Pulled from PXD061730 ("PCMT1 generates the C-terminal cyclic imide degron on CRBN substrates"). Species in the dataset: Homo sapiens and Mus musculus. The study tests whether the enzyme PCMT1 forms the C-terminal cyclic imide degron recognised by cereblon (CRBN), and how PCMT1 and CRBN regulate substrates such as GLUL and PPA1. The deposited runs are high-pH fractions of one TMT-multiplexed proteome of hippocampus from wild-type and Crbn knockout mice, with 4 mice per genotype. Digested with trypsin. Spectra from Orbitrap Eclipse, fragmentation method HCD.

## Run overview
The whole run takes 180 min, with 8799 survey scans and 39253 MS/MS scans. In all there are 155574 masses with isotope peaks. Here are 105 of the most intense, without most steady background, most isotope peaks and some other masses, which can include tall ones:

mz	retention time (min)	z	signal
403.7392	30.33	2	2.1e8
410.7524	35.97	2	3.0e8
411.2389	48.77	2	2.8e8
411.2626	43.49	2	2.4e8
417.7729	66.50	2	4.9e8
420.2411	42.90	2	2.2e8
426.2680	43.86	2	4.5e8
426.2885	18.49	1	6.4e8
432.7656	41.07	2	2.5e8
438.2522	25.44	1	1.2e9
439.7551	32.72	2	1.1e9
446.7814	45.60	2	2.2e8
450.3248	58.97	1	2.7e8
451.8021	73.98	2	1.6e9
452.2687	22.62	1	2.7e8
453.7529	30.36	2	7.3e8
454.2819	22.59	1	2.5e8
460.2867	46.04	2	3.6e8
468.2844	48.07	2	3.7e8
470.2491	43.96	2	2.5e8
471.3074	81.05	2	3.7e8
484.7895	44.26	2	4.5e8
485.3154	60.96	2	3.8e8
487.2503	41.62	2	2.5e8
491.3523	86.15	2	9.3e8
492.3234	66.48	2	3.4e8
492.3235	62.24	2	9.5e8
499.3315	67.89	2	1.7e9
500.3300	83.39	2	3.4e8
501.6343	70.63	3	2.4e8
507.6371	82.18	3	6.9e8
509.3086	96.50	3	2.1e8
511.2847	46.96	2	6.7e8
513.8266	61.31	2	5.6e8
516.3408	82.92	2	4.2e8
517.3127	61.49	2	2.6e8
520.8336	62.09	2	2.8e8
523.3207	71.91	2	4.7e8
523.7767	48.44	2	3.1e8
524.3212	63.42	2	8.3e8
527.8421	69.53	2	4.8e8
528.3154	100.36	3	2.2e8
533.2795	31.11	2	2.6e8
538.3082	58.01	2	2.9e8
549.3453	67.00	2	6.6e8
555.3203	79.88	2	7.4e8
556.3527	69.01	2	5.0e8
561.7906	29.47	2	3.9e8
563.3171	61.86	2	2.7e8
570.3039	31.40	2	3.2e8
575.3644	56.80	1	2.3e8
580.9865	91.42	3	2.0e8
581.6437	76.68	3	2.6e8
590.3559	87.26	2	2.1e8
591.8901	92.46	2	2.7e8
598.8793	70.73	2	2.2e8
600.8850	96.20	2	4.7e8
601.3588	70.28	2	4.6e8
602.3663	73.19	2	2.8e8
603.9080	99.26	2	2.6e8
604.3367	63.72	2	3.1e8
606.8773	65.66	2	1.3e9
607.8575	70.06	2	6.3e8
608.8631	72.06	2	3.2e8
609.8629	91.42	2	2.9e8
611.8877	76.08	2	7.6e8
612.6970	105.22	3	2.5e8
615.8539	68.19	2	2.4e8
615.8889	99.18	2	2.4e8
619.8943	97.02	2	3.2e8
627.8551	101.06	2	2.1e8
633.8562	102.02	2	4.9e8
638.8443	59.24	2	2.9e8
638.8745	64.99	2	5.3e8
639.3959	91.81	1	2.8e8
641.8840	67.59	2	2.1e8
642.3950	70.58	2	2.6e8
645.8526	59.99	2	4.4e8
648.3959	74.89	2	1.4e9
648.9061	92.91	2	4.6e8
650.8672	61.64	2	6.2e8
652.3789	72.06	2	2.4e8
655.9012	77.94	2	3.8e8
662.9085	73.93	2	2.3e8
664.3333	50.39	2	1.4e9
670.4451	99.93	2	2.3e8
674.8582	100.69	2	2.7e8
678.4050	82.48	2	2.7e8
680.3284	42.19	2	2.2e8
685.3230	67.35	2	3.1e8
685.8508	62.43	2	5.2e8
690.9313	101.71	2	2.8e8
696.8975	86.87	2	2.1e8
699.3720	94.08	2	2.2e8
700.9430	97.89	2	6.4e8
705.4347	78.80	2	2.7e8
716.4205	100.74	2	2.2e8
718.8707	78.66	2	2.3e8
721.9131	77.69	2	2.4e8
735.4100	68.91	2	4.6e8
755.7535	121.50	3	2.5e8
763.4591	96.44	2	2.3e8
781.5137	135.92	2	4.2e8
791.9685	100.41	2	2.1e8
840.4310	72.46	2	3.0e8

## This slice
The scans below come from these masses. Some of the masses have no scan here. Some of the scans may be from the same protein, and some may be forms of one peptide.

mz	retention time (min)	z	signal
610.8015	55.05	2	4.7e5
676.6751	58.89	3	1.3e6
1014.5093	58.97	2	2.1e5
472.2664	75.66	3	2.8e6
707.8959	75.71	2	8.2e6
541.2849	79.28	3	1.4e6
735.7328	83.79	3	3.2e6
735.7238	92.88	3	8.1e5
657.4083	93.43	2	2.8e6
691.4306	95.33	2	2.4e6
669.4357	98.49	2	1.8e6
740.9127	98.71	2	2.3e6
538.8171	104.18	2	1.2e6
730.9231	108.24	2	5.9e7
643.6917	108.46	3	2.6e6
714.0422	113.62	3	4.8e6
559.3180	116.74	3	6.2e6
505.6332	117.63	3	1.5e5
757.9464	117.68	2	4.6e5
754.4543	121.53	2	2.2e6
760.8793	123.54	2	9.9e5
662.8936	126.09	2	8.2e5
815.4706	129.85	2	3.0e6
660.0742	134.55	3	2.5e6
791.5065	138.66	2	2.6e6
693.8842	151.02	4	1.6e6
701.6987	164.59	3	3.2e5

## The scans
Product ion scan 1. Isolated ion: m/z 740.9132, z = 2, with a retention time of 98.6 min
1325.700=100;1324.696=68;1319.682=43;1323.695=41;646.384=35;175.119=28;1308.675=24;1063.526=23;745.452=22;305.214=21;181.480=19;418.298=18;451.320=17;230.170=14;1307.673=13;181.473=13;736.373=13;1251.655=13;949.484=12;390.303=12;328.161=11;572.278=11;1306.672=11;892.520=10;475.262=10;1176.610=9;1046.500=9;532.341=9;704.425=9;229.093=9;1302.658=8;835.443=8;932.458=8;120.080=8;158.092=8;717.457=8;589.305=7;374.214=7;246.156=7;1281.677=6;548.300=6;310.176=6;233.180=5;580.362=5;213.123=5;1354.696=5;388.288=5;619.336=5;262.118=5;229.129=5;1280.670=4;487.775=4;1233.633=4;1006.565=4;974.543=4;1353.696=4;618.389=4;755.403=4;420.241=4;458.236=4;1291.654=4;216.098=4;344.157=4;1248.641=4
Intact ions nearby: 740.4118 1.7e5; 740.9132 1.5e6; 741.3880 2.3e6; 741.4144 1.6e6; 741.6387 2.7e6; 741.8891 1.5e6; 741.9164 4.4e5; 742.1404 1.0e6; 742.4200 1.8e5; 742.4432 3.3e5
Assignment: [+304.2071]-LNNVFNTQAR
Confidence: 0.99
Lower-ranked matches: n/a
Source protein: Sphingomyelin phosphodiesterase 3 (Smpd3, Q9JJY3)
Labelled peaks: y1 +R (175.12), y2 +A (246.16), y3 +Q (374.21), y4 +T (475.26), y5 +N (589.31), y6 +F (736.37), y7 +V (835.44), y8 +N (949.48), y9 +N (1063.53), b1 +[+304.2071]-L (418.30), b2 +N (532.34), b3 +N (646.38), b4 +V (745.45), b5 +F (892.52), b6 +N (1006.57), y1-NH3 (158.09), y2-NH3 (229.13), y4-NH3 (458.24), y5-NH3 (572.28), y8-NH3 (932.46), y9-NH3 (1046.50), a1 (390.30), a3 (618.39), a4 (717.46), int NNV (328.16), int NTQ (344.16), imm. F (120.08), tag ion (305.21)

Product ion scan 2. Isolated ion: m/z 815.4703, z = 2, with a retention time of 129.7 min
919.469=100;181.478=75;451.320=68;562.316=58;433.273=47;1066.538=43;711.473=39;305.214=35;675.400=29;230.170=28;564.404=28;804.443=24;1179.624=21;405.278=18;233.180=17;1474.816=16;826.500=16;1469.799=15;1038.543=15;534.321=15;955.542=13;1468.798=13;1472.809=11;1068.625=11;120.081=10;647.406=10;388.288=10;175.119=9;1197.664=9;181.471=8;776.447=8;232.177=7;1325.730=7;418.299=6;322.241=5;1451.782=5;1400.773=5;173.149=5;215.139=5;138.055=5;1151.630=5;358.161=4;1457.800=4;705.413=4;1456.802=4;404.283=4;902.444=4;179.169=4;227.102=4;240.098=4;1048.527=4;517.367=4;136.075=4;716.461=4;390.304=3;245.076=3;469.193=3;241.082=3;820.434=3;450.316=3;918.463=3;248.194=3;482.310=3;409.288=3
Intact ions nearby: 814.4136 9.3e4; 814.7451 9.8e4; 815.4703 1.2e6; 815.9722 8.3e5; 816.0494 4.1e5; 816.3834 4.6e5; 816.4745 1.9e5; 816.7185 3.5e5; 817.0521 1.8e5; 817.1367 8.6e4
Assignment: [+304.2071]-QELEDFLK[+304.2071]
Confidence: 0.60
Lower-ranked matches: [+304.2071]-QELEDFIK[+304.2071] (0.40)
Mass alone cannot separate the I and L versions.
Source protein: Rab GTPase-binding effector protein 1 (Rabep1, O35551)
Labelled peaks under the best match: y1 +K[+304.2071] (451.32), y2 +L (564.40), y3 +F (711.47), y4 +D (826.50), y5 +E (955.54), y6 +L (1068.63), y7 +E (1197.66), b1 +[+304.2071]-Q (433.27), b2 +E (562.32), b3 +L (675.40), b4 +E (804.44), b5 +D (919.47), b6 +F (1066.54), b7 +L (1179.62), b5-NH3 (902.44), b6-H2O (1048.53), a1 (405.28), a2 (534.32), a3 (647.41), a4 (776.45), a6 (1038.54), a7 (1151.63), int ED (245.08), int LED (358.16), imm. F (120.08), tag ion (305.21)

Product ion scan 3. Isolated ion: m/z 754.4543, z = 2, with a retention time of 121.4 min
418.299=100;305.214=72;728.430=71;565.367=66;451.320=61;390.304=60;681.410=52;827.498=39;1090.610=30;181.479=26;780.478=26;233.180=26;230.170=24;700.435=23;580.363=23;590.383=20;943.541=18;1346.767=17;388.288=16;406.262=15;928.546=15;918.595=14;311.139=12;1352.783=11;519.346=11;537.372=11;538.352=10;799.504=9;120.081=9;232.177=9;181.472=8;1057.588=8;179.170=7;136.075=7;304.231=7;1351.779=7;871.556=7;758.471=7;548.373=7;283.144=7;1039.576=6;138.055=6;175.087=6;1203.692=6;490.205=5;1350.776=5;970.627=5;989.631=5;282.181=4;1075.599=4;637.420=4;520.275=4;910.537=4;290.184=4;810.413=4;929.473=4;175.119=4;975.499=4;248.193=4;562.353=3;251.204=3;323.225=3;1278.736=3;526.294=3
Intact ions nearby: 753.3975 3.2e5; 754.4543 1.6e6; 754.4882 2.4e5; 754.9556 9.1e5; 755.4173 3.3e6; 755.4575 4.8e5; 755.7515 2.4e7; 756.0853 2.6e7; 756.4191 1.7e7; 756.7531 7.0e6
Assignment: [+304.2071]-IFYVTEK[+304.2071]
Confidence: 0.99
Lower-ranked matches: n/a
Source protein: Cytoplasmic phosphatidylinositol transfer protein 1 (Pitpnc1, Q8K4R4)
Labelled peaks: y1 +K[+304.2071] (451.32), y2 +E (580.36), y3 +T (681.41), y4 +V (780.48), y5 +Y (943.54), y6 +F (1090.61), b1 +[+304.2071]-I (418.30), b2 +F (565.37), b3 +Y (728.43), b4 +V (827.50), b5 +T (928.55), b6 +E (1057.59), y2-H2O (562.35), b5-H2O (910.54), b6-H2O (1039.58), a1 (390.30), a2 (537.37), a3 (700.44), a4 (799.50), int FY-CO (283.14), int FY (311.14), imm. F (120.08), imm. Y (136.08), tag ion (305.21)

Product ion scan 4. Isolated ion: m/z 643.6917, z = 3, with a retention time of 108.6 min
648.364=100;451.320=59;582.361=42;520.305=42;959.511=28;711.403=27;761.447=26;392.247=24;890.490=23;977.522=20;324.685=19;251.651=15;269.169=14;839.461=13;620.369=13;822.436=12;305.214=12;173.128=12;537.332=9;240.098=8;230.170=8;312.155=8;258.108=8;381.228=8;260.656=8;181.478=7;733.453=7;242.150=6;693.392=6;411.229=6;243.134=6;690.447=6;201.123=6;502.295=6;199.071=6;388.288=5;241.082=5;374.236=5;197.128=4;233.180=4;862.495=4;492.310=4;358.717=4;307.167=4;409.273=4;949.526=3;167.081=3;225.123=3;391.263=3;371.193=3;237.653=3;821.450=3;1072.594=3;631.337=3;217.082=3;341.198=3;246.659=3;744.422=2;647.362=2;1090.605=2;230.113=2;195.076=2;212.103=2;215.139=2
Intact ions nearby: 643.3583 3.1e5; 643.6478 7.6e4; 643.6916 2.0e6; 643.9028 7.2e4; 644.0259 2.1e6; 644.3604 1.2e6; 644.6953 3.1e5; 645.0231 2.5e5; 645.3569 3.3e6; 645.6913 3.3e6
Assignment: [+304.2071]-SQQLESLQEMK[+304.2071]
Confidence: 0.99
Lower-ranked matches: n/a
Source protein: Rab GTPase-binding effector protein 1 (Rabep1, O35551)
Labelled peaks: y1 +K[+304.2071] (451.32), y2 +M (582.36), y3 +E (711.40), y4 +Q (839.46), b1 +[+304.2071]-S (392.25), b2 +Q (520.31), b3 +Q (648.36), b4 +L (761.45), b5 +E (890.49), b6 +S (977.52), b7 +L (1090.61), y3-H2O (693.39), y4-H2O (821.45), y4-NH3 (822.44), y4-H2O++ (411.23), b2-H2O (502.30), b3-NH3 (631.34), b4-NH3 (744.42), b6-H2O (959.51), b7-H2O (1072.59), a2 (492.31), a3 (620.37), a4 (733.45), a5 (862.50), a6 (949.53), int SL-CO (173.13), int ES-H2O (199.07), int SL (201.12), int LE-CO (215.14), int ES (217.08), int LE-H2O (225.12), int QE-CO (230.11), int QE-H2O (240.10), int QL (242.15), int LE (243.13), int QE (258.11), int QLE (371.19), tag ion (305.21)

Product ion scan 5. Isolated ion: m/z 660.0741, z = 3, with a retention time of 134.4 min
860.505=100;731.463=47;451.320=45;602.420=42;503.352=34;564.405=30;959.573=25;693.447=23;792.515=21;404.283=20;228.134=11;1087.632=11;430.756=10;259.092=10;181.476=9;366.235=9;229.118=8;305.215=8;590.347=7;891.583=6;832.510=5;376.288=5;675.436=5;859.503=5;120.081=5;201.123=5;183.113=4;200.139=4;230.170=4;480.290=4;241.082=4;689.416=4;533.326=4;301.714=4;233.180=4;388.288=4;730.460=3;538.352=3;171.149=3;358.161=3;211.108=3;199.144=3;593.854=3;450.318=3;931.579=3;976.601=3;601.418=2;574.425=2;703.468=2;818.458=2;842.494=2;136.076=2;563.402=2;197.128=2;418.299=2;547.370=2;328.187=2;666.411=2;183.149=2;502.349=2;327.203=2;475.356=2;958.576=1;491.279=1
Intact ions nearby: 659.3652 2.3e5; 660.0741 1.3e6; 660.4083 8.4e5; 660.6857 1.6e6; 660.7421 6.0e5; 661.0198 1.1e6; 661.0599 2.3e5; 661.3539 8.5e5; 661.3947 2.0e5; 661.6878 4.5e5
Assignment: [+304.2071]-VVVEEVQVVELK[+304.2071]
Confidence: 0.99
Lower-ranked matches: n/a
Source protein: (E3-independent) E2 ubiquitin-conjugating enzyme UBE2O (Ube2o, Q6ZPJ3)
Labelled peaks: y1 +K[+304.2071] (451.32), y2 +L (564.41), y3 +E (693.45), y4 +V (792.52), y5 +V (891.58), b1 +[+304.2071]-V (404.28), b2 +V (503.35), b3 +V (602.42), b4 +E (731.46), b5 +E (860.51), b6 +V (959.57), b7 +Q (1087.63), y3-H2O (675.44), b5-H2O (842.49), a1 (376.29), a2 (475.36), a3 (574.43), a4 (703.47), a5 (832.51), a6 (931.58), int VV-CO (171.15), int VV (199.14), int VQ-CO (200.14), int VE-CO (201.12), int VE-H2O (211.11), int VQ (228.13), int VE (229.12), int EE-H2O (241.08), int EE (259.09), int VQV (327.20), int VVE (328.19), int VEE (358.16), tag ion (305.22)

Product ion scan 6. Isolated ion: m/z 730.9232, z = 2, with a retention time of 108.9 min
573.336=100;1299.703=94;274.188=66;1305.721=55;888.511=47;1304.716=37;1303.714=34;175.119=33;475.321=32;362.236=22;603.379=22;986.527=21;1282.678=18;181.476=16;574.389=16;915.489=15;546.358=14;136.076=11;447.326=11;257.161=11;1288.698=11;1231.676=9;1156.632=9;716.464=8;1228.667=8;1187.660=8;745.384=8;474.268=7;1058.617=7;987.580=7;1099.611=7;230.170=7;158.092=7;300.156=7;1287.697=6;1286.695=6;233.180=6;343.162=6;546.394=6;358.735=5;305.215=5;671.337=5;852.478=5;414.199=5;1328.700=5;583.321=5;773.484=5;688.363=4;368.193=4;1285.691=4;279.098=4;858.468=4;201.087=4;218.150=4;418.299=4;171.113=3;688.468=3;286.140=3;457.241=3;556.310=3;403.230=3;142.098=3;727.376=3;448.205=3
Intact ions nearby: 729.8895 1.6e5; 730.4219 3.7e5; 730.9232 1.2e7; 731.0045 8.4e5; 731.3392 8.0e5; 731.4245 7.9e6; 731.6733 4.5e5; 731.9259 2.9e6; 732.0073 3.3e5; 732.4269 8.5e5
Assignment: [+304.2071]-GLAGLGDVAEVR
Confidence: 0.50
Lower-ranked matches: [+304.2071]-GIAGLGDVAEVR (0.50)
Mass alone cannot separate the I and L versions.
Source protein: Glycogen phosphorylase, brain form (Pygb, Q8CI94)
Labelled peaks under the best match: y1 +R (175.12), y2 +V (274.19), y3 +E (403.23), y4 +A (474.27), y5 +V (573.34), y6 +D (688.36), y7 +G (745.38), y8 +L (858.47), y9 +G (915.49), y10 +A (986.53), y11 +L (1099.61), b1 +[+304.2071]-G (362.24), b2 +L (475.32), b3 +A (546.36), b4 +G (603.38), b5 +L (716.46), b6 +G (773.48), b7 +D (888.51), b8 +V (987.58), b9 +A (1058.62), b10 +E (1187.66), y1-NH3 (158.09), y2-NH3 (257.16), y4-NH3 (457.24), y5-NH3 (556.31), y6-NH3 (671.34), y7-H2O (727.38), a2 (447.33), a5 (688.47), int GL (171.11), int AE (201.09), int LGD (286.14), int VAE (300.16), int GLGD (343.16), tag ion (305.22)

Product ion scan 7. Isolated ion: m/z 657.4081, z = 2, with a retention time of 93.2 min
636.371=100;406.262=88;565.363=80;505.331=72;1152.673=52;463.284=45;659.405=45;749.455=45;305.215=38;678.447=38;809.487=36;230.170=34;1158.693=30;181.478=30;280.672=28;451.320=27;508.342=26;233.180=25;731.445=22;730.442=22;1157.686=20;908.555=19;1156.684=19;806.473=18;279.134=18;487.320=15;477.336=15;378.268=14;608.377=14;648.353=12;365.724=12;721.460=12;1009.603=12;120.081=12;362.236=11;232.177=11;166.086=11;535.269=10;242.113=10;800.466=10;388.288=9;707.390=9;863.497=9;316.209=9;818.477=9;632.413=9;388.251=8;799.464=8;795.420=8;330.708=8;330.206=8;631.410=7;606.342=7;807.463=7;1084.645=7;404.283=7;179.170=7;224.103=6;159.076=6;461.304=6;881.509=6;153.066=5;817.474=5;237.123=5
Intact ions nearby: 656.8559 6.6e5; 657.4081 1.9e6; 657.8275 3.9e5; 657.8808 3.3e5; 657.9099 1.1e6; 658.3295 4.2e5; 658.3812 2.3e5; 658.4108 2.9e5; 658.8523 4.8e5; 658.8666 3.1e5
Assignment: [+304.2071]-TVMIGGK[+304.2071]
Confidence: 0.99
Lower-ranked matches: n/a
Source protein: Glycogen phosphorylase, brain form (Pygb, Q8CI94) (or a close relative)
Labelled peaks: y1 +K[+304.2071] (451.32), y2 +G (508.34), y3 +G (565.36), y4 +I (678.45), y5 +M (809.49), y6 +V (908.56), b1 +[+304.2071]-T (406.26), b2 +V (505.33), b3 +M (636.37), b4 +I (749.46), b5 +G (806.47), b6 +G (863.50), b2-H2O (487.32), b4-H2O (731.45), a1 (378.27), a2 (477.34), a3 (608.38), a4 (721.46), tag ion (305.22)

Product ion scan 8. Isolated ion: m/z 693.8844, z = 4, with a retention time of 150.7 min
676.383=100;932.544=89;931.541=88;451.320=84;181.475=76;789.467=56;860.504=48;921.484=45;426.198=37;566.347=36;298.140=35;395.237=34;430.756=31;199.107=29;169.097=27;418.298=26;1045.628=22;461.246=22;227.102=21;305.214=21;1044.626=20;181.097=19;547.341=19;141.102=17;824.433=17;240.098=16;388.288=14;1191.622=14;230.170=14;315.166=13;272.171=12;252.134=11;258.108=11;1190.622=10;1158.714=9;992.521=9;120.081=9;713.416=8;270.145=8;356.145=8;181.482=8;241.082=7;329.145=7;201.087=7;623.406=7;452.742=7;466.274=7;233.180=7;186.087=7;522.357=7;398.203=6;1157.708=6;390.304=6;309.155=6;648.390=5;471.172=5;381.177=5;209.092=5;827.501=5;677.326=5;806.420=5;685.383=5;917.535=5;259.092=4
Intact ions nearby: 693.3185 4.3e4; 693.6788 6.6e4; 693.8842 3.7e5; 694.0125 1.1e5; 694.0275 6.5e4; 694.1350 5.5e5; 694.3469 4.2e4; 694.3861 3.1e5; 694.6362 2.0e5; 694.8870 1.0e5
Assignment: [+304.2071]-IEELAAILPAEQPTAPEEDK[+304.2071]
Confidence: 0.99
Lower-ranked matches: n/a
Source protein: (E3-independent) E2 ubiquitin-conjugating enzyme UBE2O (Ube2o, Q6ZPJ3)
Labelled peaks: y1 +K[+304.2071] (451.32), y2 +D (566.35), y4 +EE (824.43), y5 +P (921.48), y5++ (461.25), y6 +A (992.52), y8 +PT (1190.62), b1 +[+304.2071]-I (418.30), b2 +E (547.34), b3 +E (676.38), b4 +L (789.47), b5 +A (860.50), b6 +A (931.54), b7 +I (1044.63), b8 +L (1157.71), y4-H2O (806.42), a1 (390.30), a3 (648.39), int PA-CO (141.10), int PA (169.10), int PT-H2O (181.10), int PT (199.11), int AE (201.09), int PE-H2O (209.09), int PE (227.10), int EQ-H2O (240.10), int EE-H2O (241.08), int PTA-H2O (252.13), int EQ (258.11), int EE (259.09), int PTA (270.15), int PAE (298.14), int AEQ (329.15), int PEE (356.15), int QPTA (398.20), int PAEQ (426.20), int PEED (471.17), tag ion (305.21), b6 13C (932.54), b7 13C (1045.63), b8 13C (1158.71), y8 13C (1191.62)

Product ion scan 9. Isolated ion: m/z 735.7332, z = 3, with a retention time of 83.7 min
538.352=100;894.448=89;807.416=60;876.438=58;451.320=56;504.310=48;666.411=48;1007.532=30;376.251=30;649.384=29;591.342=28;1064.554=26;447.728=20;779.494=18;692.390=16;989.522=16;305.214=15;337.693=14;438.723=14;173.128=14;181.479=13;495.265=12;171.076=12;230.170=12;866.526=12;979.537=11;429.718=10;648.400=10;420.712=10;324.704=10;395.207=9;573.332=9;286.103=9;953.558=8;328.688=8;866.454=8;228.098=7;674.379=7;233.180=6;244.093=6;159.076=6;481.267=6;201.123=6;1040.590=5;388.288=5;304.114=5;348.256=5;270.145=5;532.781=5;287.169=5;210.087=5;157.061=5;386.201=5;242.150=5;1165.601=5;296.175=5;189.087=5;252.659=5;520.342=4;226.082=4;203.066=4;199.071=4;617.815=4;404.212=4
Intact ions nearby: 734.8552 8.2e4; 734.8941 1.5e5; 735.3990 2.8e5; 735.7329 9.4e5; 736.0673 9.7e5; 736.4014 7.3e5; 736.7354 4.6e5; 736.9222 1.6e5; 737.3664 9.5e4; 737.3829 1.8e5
Assignment: [+304.2071]-AQSTDSLGTSSSLQSK[+304.2071]
Confidence: 0.99
Lower-ranked matches: n/a
Source protein: Rab GTPase-binding effector protein 1 (Rabep1, O35551)
Labelled peaks: y1 +K[+304.2071] (451.32), y2 +S (538.35), y3 +Q (666.41), y4 +L (779.49), y5 +S (866.53), y6 +S (953.56), y7 +S (1040.59), b1 +[+304.2071]-A (376.25), b2 +Q (504.31), b3 +S (591.34), b4 +T (692.39), b5 +D (807.42), b6 +S (894.45), b7 +L (1007.53), b8 +G (1064.55), b9 +T (1165.60), y2-H2O (520.34), y3-H2O (648.40), y3-NH3 (649.38), y3-H2O++ (324.70), b3-H2O (573.33), b4-H2O (674.38), b6-H2O (876.44), b7-H2O (989.52), a1 (348.26), a6 (866.45), a7 (979.54), int GT (159.08), int ST-H2O (171.08), int SL-CO (173.13), int ST (189.09), int SL (201.12), int DS (203.07), int LQ (242.15), int STD-H2O (286.10), int STD (304.11), tag ion (305.21)

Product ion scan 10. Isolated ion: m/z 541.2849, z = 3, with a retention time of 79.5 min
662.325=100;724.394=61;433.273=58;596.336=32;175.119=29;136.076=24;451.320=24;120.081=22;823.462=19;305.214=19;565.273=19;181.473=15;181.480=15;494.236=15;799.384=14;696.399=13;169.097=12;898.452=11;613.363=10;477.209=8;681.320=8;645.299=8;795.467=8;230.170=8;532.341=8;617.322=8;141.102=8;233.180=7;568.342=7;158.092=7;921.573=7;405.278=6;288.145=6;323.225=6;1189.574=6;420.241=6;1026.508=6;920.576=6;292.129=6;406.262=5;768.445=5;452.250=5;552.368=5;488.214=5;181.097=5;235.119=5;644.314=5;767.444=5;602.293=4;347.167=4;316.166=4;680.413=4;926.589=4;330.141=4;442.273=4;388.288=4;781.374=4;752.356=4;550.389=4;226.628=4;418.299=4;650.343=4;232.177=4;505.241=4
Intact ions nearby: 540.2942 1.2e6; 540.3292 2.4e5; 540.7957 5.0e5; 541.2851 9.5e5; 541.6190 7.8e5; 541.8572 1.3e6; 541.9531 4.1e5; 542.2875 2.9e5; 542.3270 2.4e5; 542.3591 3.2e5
Assignment: [+304.2071]-QYQVHPAFGDR
Confidence: 0.99
Lower-ranked matches: n/a
Source protein: Proline dehydrogenase 1, mitochondrial (Prodh, Q9WU79)
Labelled peaks: y1 +R (175.12), y3 +GD (347.17), y4 +F (494.24), y5 +A (565.27), y6 +P (662.33), y7 +H (799.38), y8 +V (898.45), y9 +Q (1026.51), y10 +Y (1189.57), b1 +[+304.2071]-Q (433.27), b2 +Y (596.34), b3 +Q (724.39), b4 +V (823.46), y1-NH3 (158.09), y3-NH3 (330.14), y4-NH3 (477.21), y6-H2O (644.31), y6-NH3 (645.30), y7-H2O (781.37), y9-NH3++ (505.24), a1 (405.28), a2 (568.34), a3 (696.40), a4 (795.47), int PA-CO (141.10), int PA (169.10), int HP (235.12), int YQ (292.13), int PAF (316.17), int PAFGD (488.21), imm. F (120.08), imm. Y (136.08), tag ion (305.21)

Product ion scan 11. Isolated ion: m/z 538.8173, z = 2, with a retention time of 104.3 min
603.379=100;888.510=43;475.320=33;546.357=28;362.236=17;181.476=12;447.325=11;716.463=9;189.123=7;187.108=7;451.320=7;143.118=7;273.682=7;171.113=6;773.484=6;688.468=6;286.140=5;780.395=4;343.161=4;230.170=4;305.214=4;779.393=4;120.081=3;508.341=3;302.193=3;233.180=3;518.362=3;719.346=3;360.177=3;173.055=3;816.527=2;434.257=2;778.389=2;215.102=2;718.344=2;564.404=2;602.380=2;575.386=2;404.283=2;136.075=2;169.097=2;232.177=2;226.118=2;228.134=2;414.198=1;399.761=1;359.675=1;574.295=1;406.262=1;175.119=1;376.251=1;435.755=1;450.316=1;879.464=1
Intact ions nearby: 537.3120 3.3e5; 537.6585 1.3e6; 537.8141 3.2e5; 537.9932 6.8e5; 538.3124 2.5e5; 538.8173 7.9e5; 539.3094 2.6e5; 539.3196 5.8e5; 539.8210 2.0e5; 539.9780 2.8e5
Assignment: [+304.2071]-GLAGLGDVA
Confidence: 0.50
Lower-ranked matches: [+304.2071]-GIAGLGDVA (0.50)
Mass alone cannot separate the I and L versions.
Source protein: Glycogen phosphorylase, brain form (Pygb, Q8CI94)
Labelled peaks under the best match: y2 +VA (189.12), b1 +[+304.2071]-G (362.24), b2 +L (475.32), b3 +A (546.36), b4 +G (603.38), b5 +L (716.46), b6 +G (773.48), b7 +D (888.51), y2-H2O (171.11), y3-H2O (286.14), y4-H2O (343.16), a2 (447.33), a3 (518.36), a4 (575.39), a5 (688.47), int GD (173.06), int DV-CO (187.11), int DV (215.10), int GLG (228.13), tag ion (305.21)

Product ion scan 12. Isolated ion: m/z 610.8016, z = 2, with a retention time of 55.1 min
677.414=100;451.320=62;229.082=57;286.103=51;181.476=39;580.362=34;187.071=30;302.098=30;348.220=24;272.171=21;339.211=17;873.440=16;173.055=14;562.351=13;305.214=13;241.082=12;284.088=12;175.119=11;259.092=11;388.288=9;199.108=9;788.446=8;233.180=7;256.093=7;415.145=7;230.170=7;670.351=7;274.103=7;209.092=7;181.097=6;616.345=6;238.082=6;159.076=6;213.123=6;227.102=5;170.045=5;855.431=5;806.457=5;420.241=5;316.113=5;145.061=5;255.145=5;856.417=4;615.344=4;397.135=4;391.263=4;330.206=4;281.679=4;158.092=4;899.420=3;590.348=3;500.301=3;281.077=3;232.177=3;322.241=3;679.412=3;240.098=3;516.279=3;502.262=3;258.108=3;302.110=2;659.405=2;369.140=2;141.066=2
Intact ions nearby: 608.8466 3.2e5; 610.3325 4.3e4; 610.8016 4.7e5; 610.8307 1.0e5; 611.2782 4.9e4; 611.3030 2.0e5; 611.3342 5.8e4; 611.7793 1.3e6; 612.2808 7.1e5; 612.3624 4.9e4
Assignment: [+42.0106]-ADGEEPEK[+304.2071]
Confidence: 0.99
Lower-ranked matches: n/a
Source protein: NEDD8-activating enzyme E1 catalytic subunit (Uba3, Q8C878)
Labelled peaks: y1 +K[+304.2071] (451.32), y2 +E (580.36), y3 +P (677.41), y4 +E (806.46), b2 +[+42.0106]-AD (229.08), b3 +G (286.10), b4 +E (415.15), y2-H2O (562.35), y3-H2O (659.41), y4-H2O (788.45), b4-H2O (397.14), a3 (258.11), int DG-CO (145.06), int GE-CO (159.08), int DG (173.06), int GE (187.07), int EP-CO (199.11), int EP-H2O (209.09), int EP (227.10), int EE-H2O (241.08), int EE (259.09), int DGE-H2O (284.09), int DGE (302.10), int GEE (316.11), tag ion (305.21)

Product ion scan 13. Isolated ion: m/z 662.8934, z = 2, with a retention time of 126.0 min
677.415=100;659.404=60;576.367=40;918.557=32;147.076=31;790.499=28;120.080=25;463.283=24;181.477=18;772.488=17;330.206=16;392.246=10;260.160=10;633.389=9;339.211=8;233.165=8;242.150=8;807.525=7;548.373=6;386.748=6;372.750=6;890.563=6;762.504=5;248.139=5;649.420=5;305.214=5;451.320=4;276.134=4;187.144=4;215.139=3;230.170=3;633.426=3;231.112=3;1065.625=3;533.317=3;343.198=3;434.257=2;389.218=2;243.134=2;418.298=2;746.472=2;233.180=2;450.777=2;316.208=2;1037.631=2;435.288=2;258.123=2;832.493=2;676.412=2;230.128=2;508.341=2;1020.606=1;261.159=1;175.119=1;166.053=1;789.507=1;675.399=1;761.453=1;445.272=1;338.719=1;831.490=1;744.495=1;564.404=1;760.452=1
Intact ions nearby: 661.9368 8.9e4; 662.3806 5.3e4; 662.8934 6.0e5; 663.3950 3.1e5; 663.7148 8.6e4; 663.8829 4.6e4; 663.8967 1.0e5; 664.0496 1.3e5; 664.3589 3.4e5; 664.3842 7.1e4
Assignment: [+304.2071]-SALTIQFIQ
Confidence: 0.99
Lower-ranked matches: n/a
Source protein: Ras-related protein R-Ras2 (Rras2, P62071) (or a close relative)
Labelled peaks: y1 +Q (147.08), y2 +I (260.16), b1 +[+304.2071]-S (392.25), b2 +A (463.28), b3 +L (576.37), b4 +T (677.42), b5 +I (790.50), b6 +Q (918.56), b7 +F (1065.63), y2-H2O (242.15), y2-NH3 (243.13), y3-H2O (389.22), b2-H2O (445.27), b4-H2O (659.40), b5-H2O (772.49), a2 (435.29), a3 (548.37), a4 (649.42), a5 (762.50), a6 (890.56), a7 (1037.63), int LT-CO (187.14), int LT (215.14), int FI-CO (233.17), int QF-CO (248.14), int FI (261.16), int QF (276.13), int TIQ (343.20), imm. F (120.08), tag ion (305.21)

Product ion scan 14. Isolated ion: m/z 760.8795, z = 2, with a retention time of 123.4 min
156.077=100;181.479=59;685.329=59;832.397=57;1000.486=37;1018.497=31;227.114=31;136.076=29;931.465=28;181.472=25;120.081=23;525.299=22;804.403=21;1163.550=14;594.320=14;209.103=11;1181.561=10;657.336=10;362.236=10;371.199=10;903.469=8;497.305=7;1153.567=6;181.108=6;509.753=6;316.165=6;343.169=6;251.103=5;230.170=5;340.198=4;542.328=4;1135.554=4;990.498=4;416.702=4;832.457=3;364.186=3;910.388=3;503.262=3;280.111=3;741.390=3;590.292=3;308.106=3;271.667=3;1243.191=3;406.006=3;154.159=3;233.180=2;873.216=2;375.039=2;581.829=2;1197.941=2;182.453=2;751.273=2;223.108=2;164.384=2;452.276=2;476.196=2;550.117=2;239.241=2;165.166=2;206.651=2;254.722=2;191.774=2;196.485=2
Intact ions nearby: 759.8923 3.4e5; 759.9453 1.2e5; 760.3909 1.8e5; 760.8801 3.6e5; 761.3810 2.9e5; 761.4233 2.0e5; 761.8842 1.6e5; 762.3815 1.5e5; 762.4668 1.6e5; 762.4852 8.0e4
Assignment: [+304.2071]-GYC[+57.0215]FVSYLAH
Confidence: 0.99
Lower-ranked matches: n/a
Source protein: Aminopeptidase B (Rnpep, Q8VCT3)
Labelled peaks: y1 +H (156.08), y2 +A (227.11), y3 +L (340.20), y4 +Y (503.26), y5 +S (590.29), b1 +[+304.2071]-G (362.24), b2 +Y (525.30), b3 +C[+57.0215] (685.33), b4 +F (832.40), b5 +V (931.47), b6 +S (1018.50), b7 +Y (1181.56), y2-H2O (209.10), b6-H2O (1000.49), b7-H2O (1163.55), a2 (497.31), a3 (657.34), a4 (804.40), a5 (903.47), a6 (990.50), a7 (1153.57), int SY-CO (223.11), int SY (251.10), int C[+57.0215]F-CO (280.11), int C[+57.0215]F (308.11), int SYL (364.19), imm. F (120.08), imm. Y (136.08)

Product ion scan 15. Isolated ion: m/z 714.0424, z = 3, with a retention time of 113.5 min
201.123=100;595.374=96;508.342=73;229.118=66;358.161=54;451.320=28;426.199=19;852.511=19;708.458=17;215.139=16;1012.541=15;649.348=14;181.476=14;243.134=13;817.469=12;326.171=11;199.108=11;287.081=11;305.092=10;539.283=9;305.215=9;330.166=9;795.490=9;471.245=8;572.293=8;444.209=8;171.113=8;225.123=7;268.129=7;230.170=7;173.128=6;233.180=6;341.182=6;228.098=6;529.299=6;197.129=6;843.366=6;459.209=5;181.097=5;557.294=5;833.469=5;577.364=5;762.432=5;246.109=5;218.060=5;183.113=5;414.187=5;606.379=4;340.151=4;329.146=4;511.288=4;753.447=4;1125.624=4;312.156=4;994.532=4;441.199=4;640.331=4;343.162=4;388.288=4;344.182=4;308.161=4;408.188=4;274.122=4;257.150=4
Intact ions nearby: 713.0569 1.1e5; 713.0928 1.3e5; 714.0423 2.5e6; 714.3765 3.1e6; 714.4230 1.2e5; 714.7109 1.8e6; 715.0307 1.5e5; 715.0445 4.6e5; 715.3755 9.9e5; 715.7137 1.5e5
Assignment: DLELTPTSGTLC[+57.0215]GSLSGK[+304.2071]
Confidence: 0.99
Lower-ranked matches: n/a
Source protein: MAGUK p55 subfamily member 2 (Mpp2, Q9WV34)
Labelled peaks: y1 +K[+304.2071] (451.32), y2 +G (508.34), y3 +S (595.37), y4 +L (708.46), y5 +S (795.49), y6 +G (852.51), y7 +C[+57.0215] (1012.54), y8 +L (1125.62), b2 +DL (229.12), b3 +E (358.16), b4 +L (471.25), b5 +T (572.29), y3-H2O (577.36), y7-H2O (994.53), b3-H2O (340.15), a2 (201.12), a3 (330.17), int TP-CO (171.11), int TP-H2O (181.10), int LT-H2O (197.13), int TP (199.11), int LT (215.14), int C[+57.0215]G (218.06), int LE-H2O (225.12), int TSG-H2O (228.10), int LE (243.13), int TSG (246.11), int LC[+57.0215] (274.12), int C[+57.0215]GS-H2O (287.08), int C[+57.0215]GS (305.09), int ELT-H2O (326.17), int PTSG (343.16), int ELT (344.18), int PTSGT (444.21), int PTSGTL (557.29), tag ion (305.22)

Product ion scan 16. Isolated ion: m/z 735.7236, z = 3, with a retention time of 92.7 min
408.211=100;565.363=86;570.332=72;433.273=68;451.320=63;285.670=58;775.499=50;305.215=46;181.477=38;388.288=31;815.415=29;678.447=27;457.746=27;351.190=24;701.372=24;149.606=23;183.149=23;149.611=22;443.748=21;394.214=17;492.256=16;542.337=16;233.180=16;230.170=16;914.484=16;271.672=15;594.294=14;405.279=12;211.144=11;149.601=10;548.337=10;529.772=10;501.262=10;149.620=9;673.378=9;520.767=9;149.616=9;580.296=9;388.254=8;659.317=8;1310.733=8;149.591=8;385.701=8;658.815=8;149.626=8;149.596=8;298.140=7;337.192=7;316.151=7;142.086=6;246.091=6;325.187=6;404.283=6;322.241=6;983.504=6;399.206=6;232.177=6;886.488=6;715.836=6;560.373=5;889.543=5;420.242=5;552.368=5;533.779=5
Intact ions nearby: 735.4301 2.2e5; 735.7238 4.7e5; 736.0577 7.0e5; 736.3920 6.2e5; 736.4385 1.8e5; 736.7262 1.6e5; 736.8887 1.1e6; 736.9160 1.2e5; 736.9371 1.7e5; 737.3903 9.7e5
Assignment: [+304.2071]-QHMNVSGEENPLNK[+304.2071]
Confidence: 0.99
Lower-ranked matches: n/a
Source protein: Aminopeptidase B (Rnpep, Q8VCT3)
Labelled peaks: y1 +K[+304.2071] (451.32), y2 +N (565.36), y3 +L (678.45), y4 +P (775.50), y4++ (388.25), y5 +N (889.54), b1 +[+304.2071]-Q (433.27), b2 +H (570.33), b2++ (285.67), b3 +M (701.37), b3++ (351.19), b4 +N (815.42), b4++ (408.21), b5 +V (914.48), b5++ (457.75), b6++ +S (501.26), b7++ +G (529.77), b8++ +E (594.29), b9++ +E (658.82), b10++ +N (715.84), y2-NH3 (548.34), b4-H2O++ (399.21), b6-H2O (983.50), b6-H2O++ (492.26), b7-H2O++ (520.77), a1 (405.28), a2 (542.34), a3 (673.38), a5 (886.49), int PL-CO (183.15), int PL (211.14), int MN (246.09), int NPL (325.19), tag ion (305.22), b9++ 13C (659.32)

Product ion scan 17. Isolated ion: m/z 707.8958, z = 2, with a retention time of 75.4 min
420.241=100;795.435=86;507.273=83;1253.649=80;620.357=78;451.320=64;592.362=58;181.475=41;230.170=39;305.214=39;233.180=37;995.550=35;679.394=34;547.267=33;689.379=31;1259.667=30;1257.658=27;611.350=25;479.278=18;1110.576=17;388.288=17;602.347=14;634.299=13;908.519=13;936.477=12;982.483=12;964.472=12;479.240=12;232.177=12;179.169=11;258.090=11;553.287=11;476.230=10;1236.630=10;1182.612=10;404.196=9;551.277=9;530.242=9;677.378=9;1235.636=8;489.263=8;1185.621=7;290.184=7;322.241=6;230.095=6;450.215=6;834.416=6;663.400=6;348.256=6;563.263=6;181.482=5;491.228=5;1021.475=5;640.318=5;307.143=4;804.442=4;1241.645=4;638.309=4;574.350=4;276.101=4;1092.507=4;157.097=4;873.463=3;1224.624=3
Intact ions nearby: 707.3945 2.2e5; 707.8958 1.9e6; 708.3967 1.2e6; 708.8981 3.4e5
Assignment: [+304.2071]-DSLSPC[+57.0215]K[+304.2071]
Confidence: 0.95
Lower-ranked matches: n/a
Source protein: MAGUK p55 subfamily member 2 (Mpp2, Q9WV34)
Labelled peaks: y1 +K[+304.2071] (451.32), y2 +C[+57.0215] (611.35), y4 +SP (795.44), y5 +L (908.52), y6 +S (995.55), b1 +[+304.2071]-D (420.24), b2 +S (507.27), b3 +L (620.36), b5 +SP (804.44), b6 +C[+57.0215] (964.47), b2-H2O (489.26), b3-H2O (602.35), b4-H2O (689.38), a2 (479.28), a3 (592.36), a6 (936.48), int PC[+57.0215]-CO (230.10), int PC[+57.0215] (258.09), tag ion (305.21)

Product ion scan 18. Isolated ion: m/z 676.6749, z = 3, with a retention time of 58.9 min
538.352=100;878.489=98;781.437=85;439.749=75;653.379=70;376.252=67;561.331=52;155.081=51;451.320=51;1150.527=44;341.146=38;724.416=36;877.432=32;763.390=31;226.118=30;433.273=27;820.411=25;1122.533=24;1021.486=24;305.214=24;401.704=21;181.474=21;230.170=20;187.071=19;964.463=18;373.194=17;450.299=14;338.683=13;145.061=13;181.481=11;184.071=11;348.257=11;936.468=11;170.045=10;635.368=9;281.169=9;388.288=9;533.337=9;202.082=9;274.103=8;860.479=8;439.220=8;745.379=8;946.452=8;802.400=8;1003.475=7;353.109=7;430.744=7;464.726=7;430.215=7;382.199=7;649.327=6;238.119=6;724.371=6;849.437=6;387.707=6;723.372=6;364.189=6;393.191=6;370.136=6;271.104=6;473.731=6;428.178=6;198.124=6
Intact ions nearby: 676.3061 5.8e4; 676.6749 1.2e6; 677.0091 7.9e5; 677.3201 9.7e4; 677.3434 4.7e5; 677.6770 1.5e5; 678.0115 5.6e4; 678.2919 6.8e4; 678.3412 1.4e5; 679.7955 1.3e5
Assignment: [+304.2071]-AGQDSGGSGEPGAN[+0.9840]SK[+304.2071]
Confidence: 0.99
Lower-ranked matches: n/a
Source protein: Sphingomyelin phosphodiesterase 3 (Smpd3, Q9JJY3)
Labelled peaks: y1 +K[+304.2071] (451.32), y2 +S (538.35), y3 +N[+0.9840] (653.38), y4 +A (724.42), y5 +G (781.44), y6 +P (878.49), y6++ (439.75), b1 +[+304.2071]-A (376.25), b2 +G (433.27), b3 +Q (561.33), b5 +DS (763.39), b6 +G (820.41), b7 +G (877.43), b8 +S (964.46), b9 +G (1021.49), b10 +E (1150.53), y3-H2O (635.37), y6-H2O (860.48), y6-H2O++ (430.74), b5-H2O (745.38), b6-H2O (802.40), b8-H2O (946.45), b9-H2O (1003.48), a1 (348.26), a3 (533.34), a7 (849.44), a8 (936.47), a10 (1122.53), int SG (145.06), int PG (155.08), int SGG-H2O (184.07), int GE (187.07), int SGG (202.08), int PGA (226.12), int SGE (274.10), int GEPG (341.15), int PGAN[+0.9840]S (428.18), tag ion (305.21)

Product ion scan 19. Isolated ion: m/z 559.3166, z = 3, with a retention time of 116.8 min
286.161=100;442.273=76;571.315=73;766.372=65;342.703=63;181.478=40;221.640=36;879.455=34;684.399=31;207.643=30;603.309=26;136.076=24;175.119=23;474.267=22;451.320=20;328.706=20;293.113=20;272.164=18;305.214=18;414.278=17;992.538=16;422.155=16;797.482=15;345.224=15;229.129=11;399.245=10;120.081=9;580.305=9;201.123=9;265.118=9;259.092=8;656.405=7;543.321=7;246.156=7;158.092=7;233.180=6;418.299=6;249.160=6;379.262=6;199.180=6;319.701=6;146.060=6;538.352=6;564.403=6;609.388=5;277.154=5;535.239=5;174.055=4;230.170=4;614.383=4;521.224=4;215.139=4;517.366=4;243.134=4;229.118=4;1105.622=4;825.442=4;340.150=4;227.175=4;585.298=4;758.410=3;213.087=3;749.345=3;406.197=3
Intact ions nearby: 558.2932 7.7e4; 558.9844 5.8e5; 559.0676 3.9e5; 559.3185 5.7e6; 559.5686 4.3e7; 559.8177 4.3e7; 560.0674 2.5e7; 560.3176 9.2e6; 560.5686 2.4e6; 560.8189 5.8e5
Assignment: [+304.2071]-HELLIYEEVAR
Confidence: 0.99
Lower-ranked matches: n/a
Source protein: MAGUK p55 subfamily member 2 (Mpp2, Q9WV34)
Labelled peaks: y1 +R (175.12), y2 +A (246.16), y3 +V (345.22), y4 +E (474.27), y5 +E (603.31), y6 +Y (766.37), y7 +I (879.46), y8 +L (992.54), y9 +L (1105.62), b1 +[+304.2071]-H (442.27), b1++ (221.64), b2 +E (571.32), b2++ (286.16), b3 +L (684.40), b3++ (342.70), b4 +L (797.48), b4++ (399.25), y1-NH3 (158.09), y2-NH3 (229.13), y5-H2O (585.30), y6-NH3 (749.35), b2-H2O++ (277.15), a1 (414.28), a2 (543.32), a3 (656.41), int LL-CO (199.18), int EV-CO (201.12), int EL-CO (215.14), int LL (227.18), int EV (229.12), int EL (243.13), int EE (259.09), int YE-CO (265.12), int YE (293.11), int IYE (406.20), int YEE (422.16), int YEEV (521.22), int IYEE (535.24), imm. Y (136.08), tag ion (305.21)

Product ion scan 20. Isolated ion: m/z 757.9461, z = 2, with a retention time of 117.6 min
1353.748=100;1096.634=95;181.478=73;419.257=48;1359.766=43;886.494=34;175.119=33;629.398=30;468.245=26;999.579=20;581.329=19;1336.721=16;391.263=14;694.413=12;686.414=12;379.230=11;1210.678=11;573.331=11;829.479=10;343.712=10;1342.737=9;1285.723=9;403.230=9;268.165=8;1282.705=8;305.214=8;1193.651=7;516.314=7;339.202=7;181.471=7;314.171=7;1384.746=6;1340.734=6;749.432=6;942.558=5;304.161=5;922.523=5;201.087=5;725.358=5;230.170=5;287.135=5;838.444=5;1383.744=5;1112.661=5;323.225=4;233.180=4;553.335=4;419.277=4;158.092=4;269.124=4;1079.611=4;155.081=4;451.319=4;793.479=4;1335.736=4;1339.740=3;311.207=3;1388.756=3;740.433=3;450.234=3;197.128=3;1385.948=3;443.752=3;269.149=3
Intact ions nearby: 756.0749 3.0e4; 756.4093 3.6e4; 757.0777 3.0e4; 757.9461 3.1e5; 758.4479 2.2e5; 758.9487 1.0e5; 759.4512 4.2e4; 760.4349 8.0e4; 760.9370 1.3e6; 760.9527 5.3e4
Assignment: [+304.2071]-NPGLAEIIVER
Confidence: 0.99
Lower-ranked matches: n/a
Source protein: Glycogen phosphorylase, brain form (Pygb, Q8CI94)
Labelled peaks: y1 +R (175.12), y2 +E (304.16), y3 +V (403.23), y5 +II (629.40), y7 +AE (829.48), y8 +L (942.56), y10 +PG (1096.63), b1 +[+304.2071]-N (419.26), b2 +P (516.31), b3 +G (573.33), b4 +L (686.41), b6 +AE (886.49), b7 +I (999.58), b8 +I (1112.66), y1-NH3 (158.09), y2-NH3 (287.14), y10-NH3 (1079.61), a1 (391.26), precursor-NH3++ (749.43), int PG (155.08), int AE (201.09), int PGL (268.17), int LAE (314.17), int PGLA (339.20), int PGLAE (468.25), int PGLAEI (581.33), tag ion (305.21)

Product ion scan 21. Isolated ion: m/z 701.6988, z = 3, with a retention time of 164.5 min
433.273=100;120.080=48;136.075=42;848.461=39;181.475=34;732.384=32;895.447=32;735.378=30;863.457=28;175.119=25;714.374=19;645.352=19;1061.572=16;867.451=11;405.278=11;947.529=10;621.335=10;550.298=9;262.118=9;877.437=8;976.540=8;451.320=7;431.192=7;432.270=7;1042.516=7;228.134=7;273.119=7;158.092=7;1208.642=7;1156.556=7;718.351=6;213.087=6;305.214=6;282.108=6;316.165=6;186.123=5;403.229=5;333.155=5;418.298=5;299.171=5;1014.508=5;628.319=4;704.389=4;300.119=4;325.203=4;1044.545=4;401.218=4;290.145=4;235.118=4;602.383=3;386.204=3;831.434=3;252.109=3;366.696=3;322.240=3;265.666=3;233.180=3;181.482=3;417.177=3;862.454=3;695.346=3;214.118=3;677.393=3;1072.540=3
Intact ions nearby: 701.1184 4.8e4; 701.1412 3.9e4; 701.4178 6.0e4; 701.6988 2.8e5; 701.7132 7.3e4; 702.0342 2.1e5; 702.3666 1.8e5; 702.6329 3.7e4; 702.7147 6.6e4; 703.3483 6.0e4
Assignment: [+304.2071]-QPDSYFNVLNAFLDR
Confidence: 0.99
Lower-ranked matches: n/a
Source protein: Cysteine protease ATG4B (Atg4b, Q8BGE6)
Labelled peaks: y1 +R (175.12), y2 +D (290.15), y3 +L (403.23), y4 +F (550.30), y5 +A (621.34), y6 +N (735.38), y7 +L (848.46), y8 +V (947.53), y9 +N (1061.57), y10 +F (1208.64), b1 +[+304.2071]-Q (433.27), b3 +PD (645.35), b4 +S (732.38), b5 +Y (895.45), b6 +F (1042.52), b7 +N (1156.56), y1-NH3 (158.09), y2-NH3 (273.12), y3-NH3 (386.20), y6-NH3 (718.35), y7-NH3 (831.43), y9-NH3 (1044.55), b3-NH3 (628.32), b4-H2O (714.37), b5-H2O (877.44), a1 (405.28), a4 (704.39), a5 (867.45), int NV-CO (186.12), int PD (213.09), int NV (214.12), int LN (228.13), int FN (262.12), int PDS-H2O (282.11), int LNA (299.17), int PDS (300.12), int NAF (333.16), imm. F (120.08), imm. Y (136.08), tag ion (305.21)

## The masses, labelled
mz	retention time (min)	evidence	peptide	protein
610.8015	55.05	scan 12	[+42.0106]-ADGEEPEK[+304.2071]	Uba3
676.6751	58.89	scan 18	[+304.2071]-AGQDSGGSGEPGAN[+0.9840]SK[+304.2071]	Smpd3
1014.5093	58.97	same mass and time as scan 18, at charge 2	[+304.2071]-AGQDSGGSGEPGAN[+0.9840]SK[+304.2071]	Smpd3
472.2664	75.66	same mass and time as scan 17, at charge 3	[+304.2071]-DSLSPC[+57.0215]K[+304.2071]	Mpp2
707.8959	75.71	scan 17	[+304.2071]-DSLSPC[+57.0215]K[+304.2071]	Mpp2
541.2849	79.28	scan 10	[+304.2071]-QYQVHPAFGDR	Prodh
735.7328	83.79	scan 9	[+304.2071]-AQSTDSLGTSSSLQSK[+304.2071]	Rabep1
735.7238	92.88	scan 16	[+304.2071]-QHMNVSGEENPLNK[+304.2071]	Rnpep
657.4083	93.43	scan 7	[+304.2071]-TVMIGGK[+304.2071]	Pygb (or a close relative)
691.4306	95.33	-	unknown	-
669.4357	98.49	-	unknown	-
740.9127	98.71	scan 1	[+304.2071]-LNNVFNTQAR	Smpd3
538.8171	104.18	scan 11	[+304.2071]-GLAGLGDVA (I or L uncertain)	Pygb
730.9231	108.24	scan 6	[+304.2071]-GLAGLGDVAEVR (I or L uncertain)	Pygb
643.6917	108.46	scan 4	[+304.2071]-SQQLESLQEMK[+304.2071]	Rabep1
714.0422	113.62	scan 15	DLELTPTSGTLC[+57.0215]GSLSGK[+304.2071]	Mpp2
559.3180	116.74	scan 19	[+304.2071]-HELLIYEEVAR	Mpp2
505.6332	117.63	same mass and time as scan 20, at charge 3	[+304.2071]-NPGLAEIIVER	Pygb
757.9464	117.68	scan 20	[+304.2071]-NPGLAEIIVER	Pygb
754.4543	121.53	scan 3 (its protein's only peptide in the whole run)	[+304.2071]-IFYVTEK[+304.2071]	Pitpnc1 (rests on one peptide)
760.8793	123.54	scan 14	[+304.2071]-GYC[+57.0215]FVSYLAH	Rnpep
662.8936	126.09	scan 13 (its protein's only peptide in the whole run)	[+304.2071]-SALTIQFIQ	Rras2 (or a close relative) (rests on one peptide)
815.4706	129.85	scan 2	[+304.2071]-QELEDFLK[+304.2071] (I or L uncertain)	Rabep1
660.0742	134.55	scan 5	[+304.2071]-VVVEEVQVVELK[+304.2071]	Ube2o
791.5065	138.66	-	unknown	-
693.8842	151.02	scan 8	[+304.2071]-IEELAAILPAEQPTAPEEDK[+304.2071]	Ube2o
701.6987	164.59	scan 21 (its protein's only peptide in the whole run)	[+304.2071]-QPDSYFNVLNAFLDR	Atg4b (rests on one peptide)

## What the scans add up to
- Scans 1 and 18: 2 peptides of Sphingomyelin phosphodiesterase 3 (Smpd3, Q9JJY3). These scans cover residues 141-150 and 305-320 of its 655 residues.
- Scans 2, 4 and 9: 3 peptides of Rab GTPase-binding effector protein 1 (Rabep1, O35551). These scans cover residues 405-420, 579-586 and 766-776 of its 862 residues.
- Scans 5 and 8: 2 peptides of (E3-independent) E2 ubiquitin-conjugating enzyme UBE2O (Ube2o, Q6ZPJ3). These scans cover residues 289-300 and 750-769 of its 1288 residues.
- Scans 6, 7, 11 and 20: 4 peptides of Glycogen phosphorylase, brain form (Pygb, Q8CI94). These scans cover residues 18-29, 497-507 and 603-609 of its 843 residues. 1 of the peptides could also come from a close relative.
- Scans 14 and 16: 2 peptides of Aminopeptidase B (Rnpep, Q8VCT3). These scans cover residues 381-394 and 417-426 of its 650 residues.
- Scans 15, 17 and 19: 3 peptides of MAGUK p55 subfamily member 2 (Mpp2, Q9WV34). These scans cover residues 241-247, 299-316 and 334-344 of its 552 residues.